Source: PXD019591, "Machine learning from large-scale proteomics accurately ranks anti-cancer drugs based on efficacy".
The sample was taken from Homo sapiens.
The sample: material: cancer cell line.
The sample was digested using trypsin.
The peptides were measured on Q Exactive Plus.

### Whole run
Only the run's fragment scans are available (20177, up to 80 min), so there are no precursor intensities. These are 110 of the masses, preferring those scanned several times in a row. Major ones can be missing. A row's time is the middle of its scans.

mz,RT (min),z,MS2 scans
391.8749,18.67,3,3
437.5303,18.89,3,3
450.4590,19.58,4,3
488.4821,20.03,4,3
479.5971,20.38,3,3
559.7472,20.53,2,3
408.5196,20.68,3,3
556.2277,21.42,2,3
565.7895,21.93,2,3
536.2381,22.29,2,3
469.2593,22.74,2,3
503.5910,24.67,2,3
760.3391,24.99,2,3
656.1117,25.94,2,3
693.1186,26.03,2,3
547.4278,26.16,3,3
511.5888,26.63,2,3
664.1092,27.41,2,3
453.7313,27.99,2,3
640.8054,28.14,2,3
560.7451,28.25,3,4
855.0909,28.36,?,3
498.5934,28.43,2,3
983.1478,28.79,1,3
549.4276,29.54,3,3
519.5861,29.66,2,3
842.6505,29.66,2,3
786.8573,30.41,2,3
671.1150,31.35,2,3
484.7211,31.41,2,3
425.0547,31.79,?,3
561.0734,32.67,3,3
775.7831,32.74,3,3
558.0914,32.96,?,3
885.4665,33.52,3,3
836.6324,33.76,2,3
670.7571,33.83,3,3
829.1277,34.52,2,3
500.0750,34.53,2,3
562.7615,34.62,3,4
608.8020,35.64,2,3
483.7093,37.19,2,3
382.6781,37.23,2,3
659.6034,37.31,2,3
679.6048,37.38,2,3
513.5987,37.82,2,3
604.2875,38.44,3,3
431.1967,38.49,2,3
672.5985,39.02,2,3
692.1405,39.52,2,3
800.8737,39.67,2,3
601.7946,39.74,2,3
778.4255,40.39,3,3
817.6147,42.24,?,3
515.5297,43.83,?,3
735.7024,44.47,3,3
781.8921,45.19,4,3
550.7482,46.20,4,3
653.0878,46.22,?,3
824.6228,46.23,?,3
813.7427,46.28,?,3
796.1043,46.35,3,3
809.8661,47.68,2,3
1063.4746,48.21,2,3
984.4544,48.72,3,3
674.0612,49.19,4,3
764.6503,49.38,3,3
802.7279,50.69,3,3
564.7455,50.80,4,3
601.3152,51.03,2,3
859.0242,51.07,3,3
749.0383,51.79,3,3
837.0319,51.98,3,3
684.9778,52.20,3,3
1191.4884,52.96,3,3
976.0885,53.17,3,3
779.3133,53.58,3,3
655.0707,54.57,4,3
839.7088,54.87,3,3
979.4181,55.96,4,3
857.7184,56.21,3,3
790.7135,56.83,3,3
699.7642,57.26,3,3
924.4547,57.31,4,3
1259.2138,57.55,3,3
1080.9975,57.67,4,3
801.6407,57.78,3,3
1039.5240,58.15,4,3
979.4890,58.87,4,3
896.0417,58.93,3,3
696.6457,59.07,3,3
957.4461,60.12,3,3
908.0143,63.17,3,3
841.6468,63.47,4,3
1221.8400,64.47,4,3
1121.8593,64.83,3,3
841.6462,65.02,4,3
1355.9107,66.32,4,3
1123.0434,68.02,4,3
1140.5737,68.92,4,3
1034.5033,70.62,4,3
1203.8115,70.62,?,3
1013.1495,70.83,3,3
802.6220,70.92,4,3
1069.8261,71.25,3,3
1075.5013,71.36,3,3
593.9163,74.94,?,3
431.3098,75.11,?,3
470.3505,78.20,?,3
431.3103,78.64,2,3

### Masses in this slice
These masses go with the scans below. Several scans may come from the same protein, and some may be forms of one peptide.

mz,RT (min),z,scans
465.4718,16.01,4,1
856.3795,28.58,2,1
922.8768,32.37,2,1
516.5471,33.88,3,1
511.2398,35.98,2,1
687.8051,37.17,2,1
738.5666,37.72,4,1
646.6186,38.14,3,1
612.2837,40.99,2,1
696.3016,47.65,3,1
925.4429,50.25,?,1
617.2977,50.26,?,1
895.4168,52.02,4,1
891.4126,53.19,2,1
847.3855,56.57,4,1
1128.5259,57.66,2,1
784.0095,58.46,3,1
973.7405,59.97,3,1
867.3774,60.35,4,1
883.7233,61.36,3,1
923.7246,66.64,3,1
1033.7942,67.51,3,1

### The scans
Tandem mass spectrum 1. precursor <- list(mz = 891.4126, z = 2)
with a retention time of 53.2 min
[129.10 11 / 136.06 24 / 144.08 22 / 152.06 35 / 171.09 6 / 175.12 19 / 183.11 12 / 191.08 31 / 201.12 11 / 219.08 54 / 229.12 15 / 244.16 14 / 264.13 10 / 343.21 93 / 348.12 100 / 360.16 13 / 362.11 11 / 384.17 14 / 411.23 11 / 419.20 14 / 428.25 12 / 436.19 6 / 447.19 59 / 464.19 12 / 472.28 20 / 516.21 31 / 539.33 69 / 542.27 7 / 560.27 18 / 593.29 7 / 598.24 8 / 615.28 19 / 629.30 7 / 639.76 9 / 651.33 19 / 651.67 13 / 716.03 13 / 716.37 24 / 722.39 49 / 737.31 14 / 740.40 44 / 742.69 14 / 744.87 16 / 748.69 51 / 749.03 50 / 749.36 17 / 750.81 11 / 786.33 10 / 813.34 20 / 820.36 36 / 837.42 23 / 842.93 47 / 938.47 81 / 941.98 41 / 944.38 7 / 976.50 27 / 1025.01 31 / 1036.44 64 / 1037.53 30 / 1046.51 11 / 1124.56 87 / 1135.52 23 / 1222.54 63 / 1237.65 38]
Assignment: SMEVLSVTDGGS[+79.9663]PVPAR, 99%
Source protein: Serine/threonine-protein kinase BRSK2 (BRSK2, Q8IWQ3)
Identified fragments: 175.12: y1 | 183.11: internal LS-H2O | 191.08: a2 | 201.12: internal LS | 219.08: b2 | 229.12: internal EV | 343.21: y3 | 348.12: b3 | 360.16: internal MEV | 419.20: a4 | 447.19: b4 | 539.33: y5 | 542.27: b5-H2O | 560.27: b5 | 629.30: b6-H2O | 722.39: y8-H3PO4 | 820.36: y8 | 837.42: y9-H3PO4 | 938.47: y10-H3PO4 | 1036.44: y10 | 1037.53: y11-H3PO4 | 1124.56: y12-H3PO4 | 1135.52: y11 | 1222.54: y12 | 1237.65: y13-H3PO4

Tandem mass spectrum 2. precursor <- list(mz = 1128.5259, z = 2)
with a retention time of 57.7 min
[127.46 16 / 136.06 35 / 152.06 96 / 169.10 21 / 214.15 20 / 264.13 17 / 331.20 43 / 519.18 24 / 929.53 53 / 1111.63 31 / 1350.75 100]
Assignment: DSMNATSTPAALS[+79.9663]PSVLTTPSK, 60%
Source protein: Protein HIRA (HIRA, P54198), if the peptide is right
Identified fragments: 169.10: internal PA | 331.20: y3 | 519.18: b5 | 929.53: y9 | 1111.63: y11-H3PO4 | 1350.75: y14-H3PO4

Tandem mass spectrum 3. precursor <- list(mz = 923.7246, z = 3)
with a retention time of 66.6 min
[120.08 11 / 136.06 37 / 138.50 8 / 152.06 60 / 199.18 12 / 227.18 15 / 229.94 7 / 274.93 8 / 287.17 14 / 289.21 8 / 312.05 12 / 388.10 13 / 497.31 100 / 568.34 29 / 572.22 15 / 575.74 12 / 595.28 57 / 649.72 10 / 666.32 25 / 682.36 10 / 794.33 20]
Assignment: LILTDSGSAPTFC[+57.0215]S[+79.9663]DDEDVAPLS[+79.9663]AK, 15% or LILTDSGS[+79.9663]APTFC[+57.0215]SDDEDVAPLS[+79.9663]AK, 15% or LILTDS[+79.9663]GSAPTFC[+57.0215]SDDEDVAPLS[+79.9663]AK, 10% or LILTDSGSAPT[+79.9663]FC[+57.0215]SDDEDVAPLS[+79.9663]AK, 5%
Same sequence; the site is what is uncertain.
Source protein: Protein FAM193A (FAM193A, P78312), if the peptide is right
Identified fragments (best match): 120.08: immonium F | 199.18: a2 | 227.18: b2 | 287.17: y3-H3PO4 | 497.31: y5-H3PO4 | 568.34: y6-H3PO4 | 595.28: y5 | 666.32: y6

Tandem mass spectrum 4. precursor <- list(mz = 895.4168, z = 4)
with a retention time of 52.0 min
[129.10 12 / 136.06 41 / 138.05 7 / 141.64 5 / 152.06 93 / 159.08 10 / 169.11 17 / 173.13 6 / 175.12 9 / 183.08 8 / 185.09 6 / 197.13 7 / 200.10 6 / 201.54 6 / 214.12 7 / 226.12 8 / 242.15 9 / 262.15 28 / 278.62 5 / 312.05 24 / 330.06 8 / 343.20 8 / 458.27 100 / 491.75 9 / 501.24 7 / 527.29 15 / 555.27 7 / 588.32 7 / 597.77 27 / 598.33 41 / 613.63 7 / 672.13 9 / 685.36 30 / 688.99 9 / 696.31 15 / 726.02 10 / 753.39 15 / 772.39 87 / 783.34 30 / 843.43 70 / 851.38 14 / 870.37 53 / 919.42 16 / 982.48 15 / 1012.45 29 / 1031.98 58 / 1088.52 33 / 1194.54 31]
Assignment: INKTS[+79.9663]PVTASDPAGPSYAAATLQASSAASSAS[+79.9663]PVSR, 65% or INKT[+79.9663]SPVTASDPAGPSYAAATLQASSAASSAS[+79.9663]PVSR, 10% or INKTSPVT[+79.9663]ASDPAGPSYAAATLQASSAASSAS[+79.9663]PVSR, 5% or INKTSPVTAS[+79.9663]DPAGPSYAAATLQASSAASSAS[+79.9663]PVSR, 5%
Same sequence; the site is what is uncertain.
Source protein: DNA repair protein XRCC1 (XRCC1, P18887)
Identified fragments (best match): 159.08: internal AS | 175.12: y1 | 185.09: internal PS | 197.13: internal PV | 200.10: internal QA | 214.12: internal AAA | 226.12: internal PAG | 242.15: internal LQ | 262.15: y2 | 343.20: internal TLQ | 458.27: y4 | 527.29: y5-H3PO4 | 597.77: b11++ | 598.33: y6-H3PO4 | 685.36: y7-H3PO4 | 696.31: y6 | 753.39: b16-H3PO4++ | 772.39: y8-H3PO4 | 783.34: y7 | 843.43: y9-H3PO4 | 870.37: y8 | 919.42: b18++ | 1012.45: y10 | 1031.98: y21++ | 1194.54: b11

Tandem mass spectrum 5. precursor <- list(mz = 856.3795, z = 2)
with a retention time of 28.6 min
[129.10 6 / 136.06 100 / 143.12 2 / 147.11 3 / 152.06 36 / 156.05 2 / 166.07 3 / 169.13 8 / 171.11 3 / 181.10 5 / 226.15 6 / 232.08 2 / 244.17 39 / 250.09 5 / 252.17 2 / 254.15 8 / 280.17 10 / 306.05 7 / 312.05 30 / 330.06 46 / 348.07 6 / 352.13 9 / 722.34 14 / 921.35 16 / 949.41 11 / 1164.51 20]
Assignment: AVT[+79.9663]PVSQGSNSSSADPK, 90%
Source protein: B-cell CLL/lymphoma 9 protein (BCL9, O00512)
Identified fragments: 129.10: y1-H2O | 143.12: a2 | 147.11: y1 | 171.11: b2 | 226.15: y2-H2O | 244.17: y2 | 254.15: b3-H3PO4 | 352.13: b3 | 722.34: y15-H3PO4++ | 949.41: y10 | 1164.51: y12

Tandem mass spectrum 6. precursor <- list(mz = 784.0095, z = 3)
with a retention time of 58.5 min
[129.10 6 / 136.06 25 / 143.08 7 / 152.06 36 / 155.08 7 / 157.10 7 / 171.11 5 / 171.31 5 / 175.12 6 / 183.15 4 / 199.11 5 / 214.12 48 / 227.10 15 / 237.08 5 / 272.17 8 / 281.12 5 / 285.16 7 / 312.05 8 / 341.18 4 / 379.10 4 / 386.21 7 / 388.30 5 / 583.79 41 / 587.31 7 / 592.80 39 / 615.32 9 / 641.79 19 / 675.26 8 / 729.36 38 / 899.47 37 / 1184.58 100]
Assignment: S[+79.9663]PNLPSMNNMPGMGINTQNPR, 80% or SPNLPS[+79.9663]MNNMPGMGINTQNPR, 10%
Same sequence; the site is what is uncertain.
Source protein: B-cell CLL/lymphoma 9 protein (BCL9, O00512)
Identified fragments (best match): 155.08: internal PG | 171.11: internal GI | 175.12: y1 | 272.17: y2 | 281.12: b3-H3PO4 | 285.16: internal GIN | 379.10: b3 | 386.21: y3 | 583.79: y11-H2O++ | 592.80: y11++ | 615.32: y5 | 675.26: internal PSMNNM | 729.36: y6 | 899.47: y8 | 1184.58: y11

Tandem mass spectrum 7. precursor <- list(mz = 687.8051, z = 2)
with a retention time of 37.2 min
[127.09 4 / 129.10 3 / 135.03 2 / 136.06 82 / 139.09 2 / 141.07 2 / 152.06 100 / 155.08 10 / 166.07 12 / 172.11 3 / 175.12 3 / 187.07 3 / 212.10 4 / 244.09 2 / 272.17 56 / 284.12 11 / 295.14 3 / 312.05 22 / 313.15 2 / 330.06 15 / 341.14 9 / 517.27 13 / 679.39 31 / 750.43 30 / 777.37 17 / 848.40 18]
Assignment: GEGPGEAGGPLT[+79.9663]PR, 99%
Source protein: ETS domain-containing transcription factor ERF (ERF, P50548)
Identified fragments: 175.12: y1 | 187.07: b2 | 212.10: internal GPG | 244.09: b3 | 272.17: y2 | 284.12: internal EGP | 313.15: a4 | 341.14: b4 | 517.27: y11-H3PO4++ | 679.39: y7-H3PO4 | 750.43: y8-H3PO4 | 777.37: y7 | 848.40: y8

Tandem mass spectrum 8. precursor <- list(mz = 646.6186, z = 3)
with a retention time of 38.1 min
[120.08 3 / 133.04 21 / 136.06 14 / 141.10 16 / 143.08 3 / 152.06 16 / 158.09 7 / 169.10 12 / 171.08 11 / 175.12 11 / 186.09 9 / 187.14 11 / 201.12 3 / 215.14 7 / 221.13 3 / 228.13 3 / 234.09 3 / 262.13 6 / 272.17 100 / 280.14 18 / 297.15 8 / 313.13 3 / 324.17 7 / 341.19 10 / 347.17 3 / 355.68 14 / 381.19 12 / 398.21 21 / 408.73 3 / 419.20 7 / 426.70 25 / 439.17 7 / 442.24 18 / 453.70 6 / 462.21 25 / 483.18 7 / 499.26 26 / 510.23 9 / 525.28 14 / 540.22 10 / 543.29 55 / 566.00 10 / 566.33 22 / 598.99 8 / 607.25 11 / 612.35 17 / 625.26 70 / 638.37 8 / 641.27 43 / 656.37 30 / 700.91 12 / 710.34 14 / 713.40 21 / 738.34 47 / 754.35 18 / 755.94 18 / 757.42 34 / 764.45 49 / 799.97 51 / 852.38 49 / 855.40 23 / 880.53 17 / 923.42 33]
Assignment: AAHTEDINAC[+57.0215]TLTTS[+79.9663]PR, 99%
Source protein: RAF proto-oncogene serine/threonine-protein kinase (RAF1, P04049)
Identified fragments: 133.04: immonium C(cam) | 143.08: b2 | 158.09: y1-NH3 | 175.12: y1 | 186.09: internal NA | 187.14: internal TL-CO | 215.14: internal TL | 228.13: internal IN | 262.13: b3-H2O | 272.17: y2 | 280.14: b3 | 313.13: b6++ | 341.19: y3-H3PO4 | 381.19: b4 | 419.20: y7-H2O++ | 426.70: b8++ | 439.17: y3 | 442.24: y4-H3PO4 | 453.70: b9-NH3++ | 462.21: b9++ | 483.18: internal HTED | 510.23: b5 | 540.22: y4 | 543.29: y5-H3PO4 | 607.25: b6-H2O | 625.26: b6 | 641.27: y5 | 656.37: y6-H3PO4 | 738.34: b7 | 754.35: y6 | 757.42: y7-H3PO4 | 852.38: b8 | 855.40: y7 | 923.42: b9

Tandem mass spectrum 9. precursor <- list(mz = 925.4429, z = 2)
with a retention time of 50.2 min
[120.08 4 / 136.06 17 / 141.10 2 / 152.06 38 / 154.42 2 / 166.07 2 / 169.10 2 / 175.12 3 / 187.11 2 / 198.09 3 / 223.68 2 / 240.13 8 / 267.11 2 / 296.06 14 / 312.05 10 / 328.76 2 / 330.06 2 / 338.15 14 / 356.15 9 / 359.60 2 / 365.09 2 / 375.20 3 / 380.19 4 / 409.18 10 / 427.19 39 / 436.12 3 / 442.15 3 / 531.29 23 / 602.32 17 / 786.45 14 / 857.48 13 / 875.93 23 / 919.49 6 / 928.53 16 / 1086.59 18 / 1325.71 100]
Assignment: S[+79.9663]GASAAPAASAAAALAPSATR, 95% or SGAS[+79.9663]AAPAASAAAALAPSATR, 5%
Same sequence; the site is what is uncertain.
Source protein: Centromere protein V (CENPV, Q7Z7K6)
Identified fragments (best match): 141.10: internal AP-CO | 169.10: internal AP | 175.12: y1 | 198.09: b3-H3PO4 | 240.13: internal AAP | 296.06: b3 | 356.15: b5-H3PO4 | 365.09: b4-H2O | 427.19: b6-H3PO4 | 436.12: b5-H2O | 531.29: y5 | 602.32: y6 | 786.45: y8 | 857.48: y9 | 928.53: y10 | 1086.59: y12 | 1325.71: y15

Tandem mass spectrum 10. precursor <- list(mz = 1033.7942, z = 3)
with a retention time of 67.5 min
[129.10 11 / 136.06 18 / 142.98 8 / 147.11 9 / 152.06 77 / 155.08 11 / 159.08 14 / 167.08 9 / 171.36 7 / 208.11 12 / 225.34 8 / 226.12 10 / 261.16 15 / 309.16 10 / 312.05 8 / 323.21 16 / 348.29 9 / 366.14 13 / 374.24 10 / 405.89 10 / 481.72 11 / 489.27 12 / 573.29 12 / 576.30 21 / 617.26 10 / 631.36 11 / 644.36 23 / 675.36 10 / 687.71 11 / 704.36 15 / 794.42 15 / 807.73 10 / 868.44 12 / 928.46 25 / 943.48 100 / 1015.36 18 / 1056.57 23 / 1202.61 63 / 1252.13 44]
Assignment: TGSSS[+79.9663]PPGGPPKPGSQLDSMLGS[+79.9663]LQSDLNK, 50% or TGSS[+79.9663]SPPGGPPKPGSQLDSMLGS[+79.9663]LQSDLNK, 10% or TGSSSPPGGPPKPGSQLDS[+79.9663]MLGS[+79.9663]LQSDLNK, 10% or TGS[+79.9663]SSPPGGPPKPGSQLDSMLGS[+79.9663]LQSDLNK, 10%
Same sequence; the site is what is uncertain.
Source protein: Paxillin (PXN, P49023), if the peptide is right
Identified fragments (best match): 129.10: y1-H2O | 147.11: y1 | 159.08: b2 | 261.16: y2 | 309.16: internal PPGG | 323.21: internal PPK | 374.24: y3 | 489.27: y4 | 576.30: y5 | 704.36: y6 | 943.48: y9-H3PO4 | 1056.57: y10-H3PO4

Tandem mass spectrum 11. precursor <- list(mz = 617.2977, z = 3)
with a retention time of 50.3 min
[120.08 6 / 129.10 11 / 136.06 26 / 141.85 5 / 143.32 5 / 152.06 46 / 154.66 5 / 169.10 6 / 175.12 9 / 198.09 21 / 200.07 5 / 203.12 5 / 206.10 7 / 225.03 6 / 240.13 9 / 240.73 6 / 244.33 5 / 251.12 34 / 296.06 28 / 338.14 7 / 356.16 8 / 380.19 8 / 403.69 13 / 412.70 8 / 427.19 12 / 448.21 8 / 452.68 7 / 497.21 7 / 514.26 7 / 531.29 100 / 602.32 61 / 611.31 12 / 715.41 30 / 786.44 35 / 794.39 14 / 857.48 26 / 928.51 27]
The same neutral mass as scan 9, in a different charge state and at about the same time. Recurring here: scan 9's b3, y1, y5, y6, y8, y9 and y10.
Assignment: S[+79.9663]GASAAPAASAAAALAPSATR, 90%
Source protein: Centromere protein V (CENPV, Q7Z7K6)
Identified fragments: 169.10: internal AP | 175.12: y1 | 198.09: b3-H3PO4 | 225.03: b2 | 240.13: internal AAP | 296.06: b3 | 356.16: b5-H3PO4 | 427.19: b6-H3PO4 | 514.26: y5-NH3 | 531.29: y5 | 602.32: y6 | 715.41: y7 | 786.44: y8 | 857.48: y9 | 928.51: y10

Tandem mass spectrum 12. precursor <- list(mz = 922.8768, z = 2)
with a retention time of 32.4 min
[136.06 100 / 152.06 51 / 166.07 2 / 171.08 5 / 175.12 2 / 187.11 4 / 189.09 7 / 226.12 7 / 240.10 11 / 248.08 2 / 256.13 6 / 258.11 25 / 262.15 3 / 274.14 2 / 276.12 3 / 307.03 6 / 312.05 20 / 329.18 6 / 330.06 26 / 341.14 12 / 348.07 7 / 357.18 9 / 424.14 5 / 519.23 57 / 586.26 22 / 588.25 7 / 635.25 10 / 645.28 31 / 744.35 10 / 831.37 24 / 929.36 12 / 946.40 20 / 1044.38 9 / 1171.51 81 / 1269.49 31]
Assignment: TSSVSNPQDSVGS[+79.9663]PC[+57.0215]SR, 99%
Source protein: Paxillin (PXN, P49023)
Identified fragments: 171.08: b2-H2O | 175.12: y1 | 187.11: internal SV | 189.09: b2 | 226.12: internal PQ | 256.13: internal SSV-H2O | 258.11: b3-H2O | 262.15: y2 | 274.14: internal SSV | 276.12: b3 | 341.14: internal PQD | 357.18: b4-H2O | 519.23: y4 | 586.26: y11-H3PO4++ | 588.25: y5-H3PO4 | 635.25: y11++ | 645.28: y6-H3PO4 | 744.35: y7-H3PO4 | 831.37: y8-H3PO4 | 946.40: y9-H3PO4 | 1044.38: y9 | 1171.51: y11-H3PO4 | 1269.49: y11

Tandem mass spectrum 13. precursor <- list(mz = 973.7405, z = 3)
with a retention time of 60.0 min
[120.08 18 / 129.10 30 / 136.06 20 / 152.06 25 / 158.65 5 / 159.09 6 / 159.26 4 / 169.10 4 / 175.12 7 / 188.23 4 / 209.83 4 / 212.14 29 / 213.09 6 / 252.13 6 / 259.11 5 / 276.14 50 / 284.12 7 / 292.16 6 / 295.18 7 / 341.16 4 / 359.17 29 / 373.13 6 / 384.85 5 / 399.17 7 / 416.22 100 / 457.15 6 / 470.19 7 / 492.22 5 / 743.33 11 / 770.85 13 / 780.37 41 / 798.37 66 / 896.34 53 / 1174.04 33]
Assignment: M[+15.9949]KT[+79.9663]PADTGFAFPDWAYKPESS[+79.9663]PGSR, 60% or M[+15.9949]KTPADTGFAFPDWAY[+79.9663]KPESS[+79.9663]PGSR, 10% or M[+15.9949]KT[+79.9663]PADTGFAFPDWAYKPES[+79.9663]SPGSR, 10% or M[+15.9949]KTPADT[+79.9663]GFAFPDWAYKPESS[+79.9663]PGSR, 5%
Same sequence; the site is what is uncertain.
Source protein: ETS domain-containing transcription factor ERF (ERF, P50548)
Identified fragments (best match): 120.08: immonium F | 159.09: immonium W | 169.10: internal PA | 175.12: y1 | 212.14: b2-CH4SO | 213.09: internal PD | 259.11: b2-NH3 | 276.14: b2 | 284.12: internal PAD | 292.16: internal YK | 359.17: b3-H3PO4 | 399.17: internal PDW | 416.22: y4 | 457.15: b3 | 743.33: b7-H3PO4 | 798.37: y8-H3PO4 | 896.34: y8

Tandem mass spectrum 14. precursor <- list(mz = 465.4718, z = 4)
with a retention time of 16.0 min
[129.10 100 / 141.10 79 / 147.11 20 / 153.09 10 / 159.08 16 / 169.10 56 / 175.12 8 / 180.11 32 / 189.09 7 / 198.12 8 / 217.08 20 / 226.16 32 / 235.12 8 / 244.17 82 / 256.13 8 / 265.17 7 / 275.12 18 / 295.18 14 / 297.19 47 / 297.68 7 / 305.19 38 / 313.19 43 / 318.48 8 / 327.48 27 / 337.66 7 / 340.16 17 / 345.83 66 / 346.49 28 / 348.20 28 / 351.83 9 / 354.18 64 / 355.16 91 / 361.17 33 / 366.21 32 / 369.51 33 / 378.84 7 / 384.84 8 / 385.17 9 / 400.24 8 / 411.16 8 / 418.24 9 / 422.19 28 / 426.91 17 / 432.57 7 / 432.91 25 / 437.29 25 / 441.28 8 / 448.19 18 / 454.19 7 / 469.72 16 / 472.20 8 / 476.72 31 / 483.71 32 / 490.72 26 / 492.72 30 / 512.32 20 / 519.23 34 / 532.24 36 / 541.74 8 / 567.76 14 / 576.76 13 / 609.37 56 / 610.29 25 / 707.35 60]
Assignment: PASESPHHHTAPAKS[+79.9663]PK, 99%
Source protein: Cystathionine beta-synthase (CBS, P35520)
Identified fragments: 129.10: y1-H2O | 141.10: a2 | 147.11: y1 | 159.08: internal AS | 169.10: b2 | 189.09: internal SE-CO | 217.08: internal SE | 226.16: y2-H2O | 235.12: internal PH | 244.17: y2 | 256.13: b3 | 275.12: internal HH | 297.19: internal PAK | 305.19: y6-H3PO4++ | 313.19: y3-H3PO4 | 327.48: b9+++ | 354.18: y6++ | 361.17: b10+++ | 384.84: b11+++ | 385.17: b4 | 411.16: y3 | 422.19: b8++ | 441.28: y4-H3PO4 | 454.19: b5-H2O | 472.20: b5 | 490.72: b9++ | 512.32: y5-H3PO4 | 532.24: b10-H2O++ | 567.76: b11-H2O++ | 576.76: b11++ | 609.37: y6-H3PO4 | 610.29: y5 | 707.35: y6

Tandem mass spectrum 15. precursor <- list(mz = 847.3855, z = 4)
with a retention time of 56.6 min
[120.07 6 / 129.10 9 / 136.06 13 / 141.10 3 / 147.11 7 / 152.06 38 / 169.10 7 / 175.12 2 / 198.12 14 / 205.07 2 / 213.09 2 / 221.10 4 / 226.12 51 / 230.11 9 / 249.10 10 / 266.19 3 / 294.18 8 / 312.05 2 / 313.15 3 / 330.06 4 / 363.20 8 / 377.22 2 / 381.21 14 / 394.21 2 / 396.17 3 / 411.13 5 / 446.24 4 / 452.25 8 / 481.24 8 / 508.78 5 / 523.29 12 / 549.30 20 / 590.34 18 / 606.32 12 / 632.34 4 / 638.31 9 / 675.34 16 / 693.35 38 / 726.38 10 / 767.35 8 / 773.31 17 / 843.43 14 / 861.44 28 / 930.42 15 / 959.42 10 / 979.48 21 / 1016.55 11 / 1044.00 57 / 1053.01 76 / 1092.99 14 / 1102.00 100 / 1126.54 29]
Assignment: TQT[+79.9663]PPVSPAPQPTEERLPSS[+79.9663]PVYEDAASFK, 75% or TQT[+79.9663]PPVSPAPQPTEERLPS[+79.9663]SPVYEDAASFK, 15%
Same sequence; the site is what is uncertain.
Source protein: Src substrate cortactin (CTTN, Q14247)
Identified fragments (best match): 129.10: y1-H2O | 141.10: internal PA-CO | 147.11: y1 | 169.10: internal PA | 198.12: internal PQ-CO | 213.09: b2-NH3 | 226.12: internal PQ | 230.11: b2 | 294.18: y2 | 313.15: b3-H3PO4 | 363.20: y3-H2O | 381.21: y3 | 394.21: internal PAPQ | 411.13: b3 | 452.25: y4 | 523.29: y5 | 549.30: internal PPVSPA | 606.32: b6-H3PO4 | 638.31: y6 | 693.35: b7-H3PO4 | 726.38: internal PTEERL | 767.35: y7 | 773.31: b7-H2O | 861.44: b9-H3PO4 | 930.42: y8 | 959.42: b9 | 1053.01: y19-H3PO4++ | 1092.99: y19-H2O++ | 1102.00: y19++ | 1126.54: y10

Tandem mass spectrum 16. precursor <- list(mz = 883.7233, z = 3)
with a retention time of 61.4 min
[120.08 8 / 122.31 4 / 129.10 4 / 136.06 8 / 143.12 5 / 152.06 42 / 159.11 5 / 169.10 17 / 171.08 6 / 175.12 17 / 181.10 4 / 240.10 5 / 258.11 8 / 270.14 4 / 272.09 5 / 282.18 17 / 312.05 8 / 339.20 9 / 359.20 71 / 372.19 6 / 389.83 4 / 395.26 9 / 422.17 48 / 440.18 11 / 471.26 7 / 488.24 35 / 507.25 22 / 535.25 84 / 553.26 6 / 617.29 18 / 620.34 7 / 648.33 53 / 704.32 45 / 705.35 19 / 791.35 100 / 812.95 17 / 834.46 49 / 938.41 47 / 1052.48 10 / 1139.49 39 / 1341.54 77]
Assignment: SS[+79.9663]DPALIGLSTSVSDSNFSSEEPSR, 35% or S[+79.9663]SDPALIGLSTSVSDSNFSSEEPSR, 35% or SSDPALIGLS[+79.9663]TSVSDSNFSSEEPSR, 10% or SSDPALIGLSTS[+79.9663]VSDSNFSSEEPSR, 5%
Same sequence; the site is what is uncertain.
Source protein: Partitioning defective 3 homolog (PARD3, Q8TEW0)
Identified fragments (best match): 120.08: immonium F | 169.10: internal PA | 175.12: y1 | 272.09: b3-H3PO4 | 282.18: internal PAL | 359.20: y3 | 395.26: internal PALI | 440.18: b5-H3PO4 | 488.24: y4 | 553.26: b6-H3PO4 | 617.29: y5 | 704.32: y6 | 791.35: y7 | 938.41: y8 | 1139.49: y10 | 1341.54: y12

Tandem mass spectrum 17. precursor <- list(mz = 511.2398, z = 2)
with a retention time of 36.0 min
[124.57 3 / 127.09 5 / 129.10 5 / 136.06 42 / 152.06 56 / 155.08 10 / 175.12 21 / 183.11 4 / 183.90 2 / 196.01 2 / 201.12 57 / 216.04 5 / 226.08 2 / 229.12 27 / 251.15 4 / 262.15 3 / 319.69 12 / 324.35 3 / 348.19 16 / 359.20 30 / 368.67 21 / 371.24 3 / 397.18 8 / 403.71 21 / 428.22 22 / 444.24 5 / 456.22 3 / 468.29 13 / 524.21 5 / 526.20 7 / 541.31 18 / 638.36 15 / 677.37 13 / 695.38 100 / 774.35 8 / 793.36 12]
Assignment: VEGPLS[+79.9663]PSR, 99%
Source protein: B-cell CLL/lymphoma 9 protein (BCL9, O00512)
Identified fragments: 127.09: internal GP-CO | 155.08: internal GP | 175.12: y1 | 201.12: a2 | 229.12: b2 | 262.15: y2 | 319.69: y6-H3PO4++ | 348.19: y7-H3PO4++ | 359.20: y3 | 368.67: y6++ | 397.18: y7++ | 428.22: y4-H3PO4 | 526.20: y4 | 541.31: y5-H3PO4 | 638.36: y6-H3PO4 | 695.38: y7-H3PO4 | 793.36: y7

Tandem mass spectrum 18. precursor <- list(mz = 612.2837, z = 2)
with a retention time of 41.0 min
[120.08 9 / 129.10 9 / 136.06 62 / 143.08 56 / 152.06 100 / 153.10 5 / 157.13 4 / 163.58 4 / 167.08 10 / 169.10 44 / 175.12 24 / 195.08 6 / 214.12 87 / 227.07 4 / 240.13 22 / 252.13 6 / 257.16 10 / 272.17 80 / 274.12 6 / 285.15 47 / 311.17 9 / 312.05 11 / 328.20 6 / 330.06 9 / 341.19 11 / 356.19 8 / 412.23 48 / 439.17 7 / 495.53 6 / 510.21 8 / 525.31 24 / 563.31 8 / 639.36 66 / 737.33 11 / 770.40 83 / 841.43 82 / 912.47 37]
Assignment: AAAAAMNLAS[+79.9663]PR, 99%
Source protein: Serine/arginine repetitive matrix protein 2 (SRRM2, Q9UQ35)
Identified fragments: 143.08: b2 | 175.12: y1 | 214.12: b3 | 257.16: a4 | 272.17: y2 | 274.12: internal AAM | 285.15: b4 | 328.20: a5 | 341.19: y3-H3PO4 | 356.19: b5 | 412.23: y4-H3PO4 | 439.17: y3 | 510.21: y4 | 525.31: y5-H3PO4 | 639.36: y6-H3PO4 | 737.33: y6 | 770.40: y7-H3PO4 | 841.43: y8-H3PO4 | 912.47: y9-H3PO4

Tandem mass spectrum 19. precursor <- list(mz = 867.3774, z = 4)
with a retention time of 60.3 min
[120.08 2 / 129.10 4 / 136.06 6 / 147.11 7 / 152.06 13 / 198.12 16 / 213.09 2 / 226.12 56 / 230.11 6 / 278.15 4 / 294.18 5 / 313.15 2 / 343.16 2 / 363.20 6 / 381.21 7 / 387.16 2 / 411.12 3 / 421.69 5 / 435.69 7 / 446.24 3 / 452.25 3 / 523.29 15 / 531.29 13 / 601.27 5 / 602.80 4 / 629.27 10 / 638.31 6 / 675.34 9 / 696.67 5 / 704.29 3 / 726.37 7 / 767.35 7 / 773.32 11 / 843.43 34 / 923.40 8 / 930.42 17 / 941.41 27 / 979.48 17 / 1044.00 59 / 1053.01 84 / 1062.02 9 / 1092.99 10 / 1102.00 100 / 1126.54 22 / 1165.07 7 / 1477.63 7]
Assignment: TQT[+79.9663]PPVS[+79.9663]PAPQPTEERLPSS[+79.9663]PVYEDAASFK, 75% or TQT[+79.9663]PPVS[+79.9663]PAPQPTEERLPS[+79.9663]SPVYEDAASFK, 20%
Same sequence; the site is what is uncertain.
Source protein: Src substrate cortactin (CTTN, Q14247)
Identified fragments (best match): 120.08: immonium F | 129.10: y1-H2O | 147.11: y1 | 198.12: internal PQ-CO | 213.09: b2-NH3 | 226.12: internal PQ | 230.11: b2 | 294.18: y2 | 313.15: b3-H3PO4 | 363.20: y3-H2O | 381.21: y3 | 411.12: b3 | 452.25: y4 | 523.29: y5 | 629.27: internal PPVS[+79.9663]PA | 638.31: y6 | 704.29: b6 | 726.37: internal PTEERL | 767.35: y7 | 773.32: b7-H3PO4 | 930.42: y8 | 941.41: b9-H3PO4 | 1053.01: y19-H3PO4++ | 1092.99: y19-H2O++ | 1102.00: y19++ | 1126.54: y10 | 1477.63: y13

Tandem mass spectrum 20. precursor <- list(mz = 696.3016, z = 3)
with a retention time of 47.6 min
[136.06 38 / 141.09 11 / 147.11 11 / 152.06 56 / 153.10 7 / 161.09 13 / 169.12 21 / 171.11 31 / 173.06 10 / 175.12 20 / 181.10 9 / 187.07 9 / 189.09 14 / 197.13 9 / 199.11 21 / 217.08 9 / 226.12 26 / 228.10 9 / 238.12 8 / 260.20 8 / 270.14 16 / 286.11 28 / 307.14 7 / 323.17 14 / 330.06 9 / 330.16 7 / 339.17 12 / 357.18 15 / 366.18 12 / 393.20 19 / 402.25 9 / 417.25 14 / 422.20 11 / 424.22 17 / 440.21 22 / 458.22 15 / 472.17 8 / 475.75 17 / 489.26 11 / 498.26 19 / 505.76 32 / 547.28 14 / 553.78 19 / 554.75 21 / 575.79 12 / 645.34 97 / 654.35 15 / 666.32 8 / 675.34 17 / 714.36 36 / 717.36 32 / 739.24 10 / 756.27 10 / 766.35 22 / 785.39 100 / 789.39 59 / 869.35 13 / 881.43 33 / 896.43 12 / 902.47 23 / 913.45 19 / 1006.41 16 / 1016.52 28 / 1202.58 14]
Assignment: TPASTPVS[+79.9663]GTPQAS[+79.9663]PMIER, 50% or TPASTPVSGT[+79.9663]PQAS[+79.9663]PMIER, 45%
Same sequence; the site is what is uncertain.
Source protein: BAR/IMD domain-containing adapter protein 2-like 1 (BAIAP2L1, Q9UHR4)
Identified fragments (best match): 161.09: internal ST-CO | 175.12: y1 | 181.10: b2-H2O | 189.09: internal ST | 197.13: internal PV | 199.11: b2 | 226.12: internal PQ | 270.14: b3 | 323.17: y5++ | 339.17: b4-H2O | 357.18: b4 | 393.20: y7-H3PO4++ | 417.25: y3 | 440.21: b5-H2O | 458.22: b5 | 505.76: y9-H3PO4++ | 554.75: y9++ | 645.34: y5 | 654.35: b7 | 714.36: y6-H3PO4 | 766.35: y14-H3PO4++ | 785.39: y7-H3PO4 | 881.43: b10-H3PO4 | 913.45: y8-H3PO4

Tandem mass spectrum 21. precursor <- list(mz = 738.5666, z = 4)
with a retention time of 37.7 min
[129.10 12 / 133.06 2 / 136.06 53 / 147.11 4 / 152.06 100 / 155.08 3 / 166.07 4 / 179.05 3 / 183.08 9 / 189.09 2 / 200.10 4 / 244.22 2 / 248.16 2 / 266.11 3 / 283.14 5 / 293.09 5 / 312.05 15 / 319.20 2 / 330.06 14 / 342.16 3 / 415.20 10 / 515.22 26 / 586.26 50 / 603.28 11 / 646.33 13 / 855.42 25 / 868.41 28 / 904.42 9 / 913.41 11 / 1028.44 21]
Assignment: RGEGDAPFS[+79.9663]EPGTTSTQRPSS[+79.9663]PETATK, 35% or RGEGDAPFS[+79.9663]EPGTTSTQRPS[+79.9663]SPETATK, 5% or RGEGDAPFSEPGTTS[+79.9663]TQRPSS[+79.9663]PETATK, 5% or RGEGDAPFS[+79.9663]EPGTTS[+79.9663]TQRPSSPETATK, 5%
Same sequence; the site is what is uncertain.
Source protein: Serine/arginine repetitive matrix protein 2 (SRRM2, Q9UQ35), if the peptide is right
Identified fragments (best match): 129.10: y1-H2O | 147.11: y1 | 248.16: y2 | 319.20: y3 | 342.16: b7++ | 515.22: b5 | 586.26: b6 | 646.33: y6 | 904.42: y17-H2O++ | 913.41: y17++ | 1028.44: b10-H3PO4

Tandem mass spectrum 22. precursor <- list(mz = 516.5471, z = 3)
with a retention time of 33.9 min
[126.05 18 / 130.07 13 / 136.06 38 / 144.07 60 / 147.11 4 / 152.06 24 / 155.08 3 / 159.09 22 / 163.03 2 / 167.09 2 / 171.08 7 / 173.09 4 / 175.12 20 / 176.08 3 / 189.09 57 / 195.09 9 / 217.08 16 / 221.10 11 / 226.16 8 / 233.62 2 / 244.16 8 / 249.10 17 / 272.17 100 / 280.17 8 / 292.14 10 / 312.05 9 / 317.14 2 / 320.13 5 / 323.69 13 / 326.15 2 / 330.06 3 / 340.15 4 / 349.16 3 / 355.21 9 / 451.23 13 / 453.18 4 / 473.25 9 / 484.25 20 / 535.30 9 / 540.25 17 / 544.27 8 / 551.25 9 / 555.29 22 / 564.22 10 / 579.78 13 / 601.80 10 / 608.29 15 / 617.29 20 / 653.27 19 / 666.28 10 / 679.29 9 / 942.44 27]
Assignment: DTPGHGSGWAET[+79.9663]PR, 99%
Source protein: Splicing factor 3B subunit 1 (SF3B1, O75533)
Identified fragments: 155.08: internal PG | 159.09: immonium W | 167.09: internal GH-CO | 175.12: y1 | 189.09: a2 | 195.09: internal GH | 217.08: b2 | 272.17: y2 | 292.14: internal PGH | 349.16: internal PGHG | 355.21: y3-H3PO4 | 453.18: y3 | 484.25: y4-H3PO4 | 540.25: y10-H3PO4++ | 555.29: y5-H3PO4 | 564.22: y4-H2O | 617.29: y12-H3PO4++ | 666.28: y12++ | 942.44: y9-H3PO4

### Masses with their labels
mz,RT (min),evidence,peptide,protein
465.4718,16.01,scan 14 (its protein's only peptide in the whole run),PASESPHHHTAPAKS[+79.9663]PK,CBS (rests on one peptide)
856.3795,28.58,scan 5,AVT[+79.9663]PVSQGSNSSSADPK,BCL9
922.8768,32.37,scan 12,TSSVSNPQDSVGS[+79.9663]PC[+57.0215]SR,PXN
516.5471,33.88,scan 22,DTPGHGSGWAET[+79.9663]PR,SF3B1
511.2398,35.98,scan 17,VEGPLS[+79.9663]PSR,BCL9
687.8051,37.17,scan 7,GEGPGEAGGPLT[+79.9663]PR,ERF
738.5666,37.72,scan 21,RGEGDAPFS[+79.9663]EPGTTSTQRPSS[+79.9663]PETATK (only a guess),"SRRM2, if the peptide is right"
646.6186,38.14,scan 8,AAHTEDINAC[+57.0215]TLTTS[+79.9663]PR,RAF1
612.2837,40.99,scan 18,AAAAAMNLAS[+79.9663]PR,SRRM2
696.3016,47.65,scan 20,TPASTPVS[+79.9663]GTPQAS[+79.9663]PMIER (site uncertain),BAIAP2L1
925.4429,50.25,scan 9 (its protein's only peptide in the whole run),S[+79.9663]GASAAPAASAAAALAPSATR (site uncertain),CENPV (rests on one peptide)
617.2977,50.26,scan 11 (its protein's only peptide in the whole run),S[+79.9663]GASAAPAASAAAALAPSATR,CENPV (rests on one peptide)
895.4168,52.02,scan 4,INKTS[+79.9663]PVTASDPAGPSYAAATLQASSAASSAS[+79.9663]PVSR (site uncertain),XRCC1
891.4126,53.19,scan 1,SMEVLSVTDGGS[+79.9663]PVPAR,BRSK2
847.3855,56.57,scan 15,TQT[+79.9663]PPVSPAPQPTEERLPSS[+79.9663]PVYEDAASFK (site uncertain),CTTN
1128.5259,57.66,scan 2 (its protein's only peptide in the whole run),DSMNATSTPAALS[+79.9663]PSVLTTPSK (uncertain),"HIRA, if the peptide is right (rests on one peptide)"
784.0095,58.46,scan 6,S[+79.9663]PNLPSMNNMPGMGINTQNPR (site uncertain),BCL9
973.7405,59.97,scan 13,M[+15.9949]KT[+79.9663]PADTGFAFPDWAYKPESS[+79.9663]PGSR (site uncertain),ERF
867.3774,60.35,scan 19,TQT[+79.9663]PPVS[+79.9663]PAPQPTEERLPSS[+79.9663]PVYEDAASFK (site uncertain),CTTN
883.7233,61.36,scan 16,SS[+79.9663]DPALIGLSTSVSDSNFSSEEPSR (site uncertain),PARD3
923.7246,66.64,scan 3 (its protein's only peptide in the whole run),LILTDSGSAPTFC[+57.0215]S[+79.9663]DDEDVAPLS[+79.9663]AK (only a guess),"FAM193A, if the peptide is right (rests on one peptide)"
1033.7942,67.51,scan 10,TGSSS[+79.9663]PPGGPPKPGSQLDSMLGS[+79.9663]LQSDLNK (only a guess),"PXN, if the peptide is right"

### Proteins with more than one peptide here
- Scans 5, 6 and 17: 3 peptides of B-cell CLL/lymphoma 9 protein (BCL9, O00512). These scans cover residues 313-329, 682-690 and 1044-1064 of its 1426 residues.
- Scans 7 and 13: 2 peptides of ETS domain-containing transcription factor ERF (ERF, P50548). These scans cover residues 1-25 and 515-528 of its 548 residues.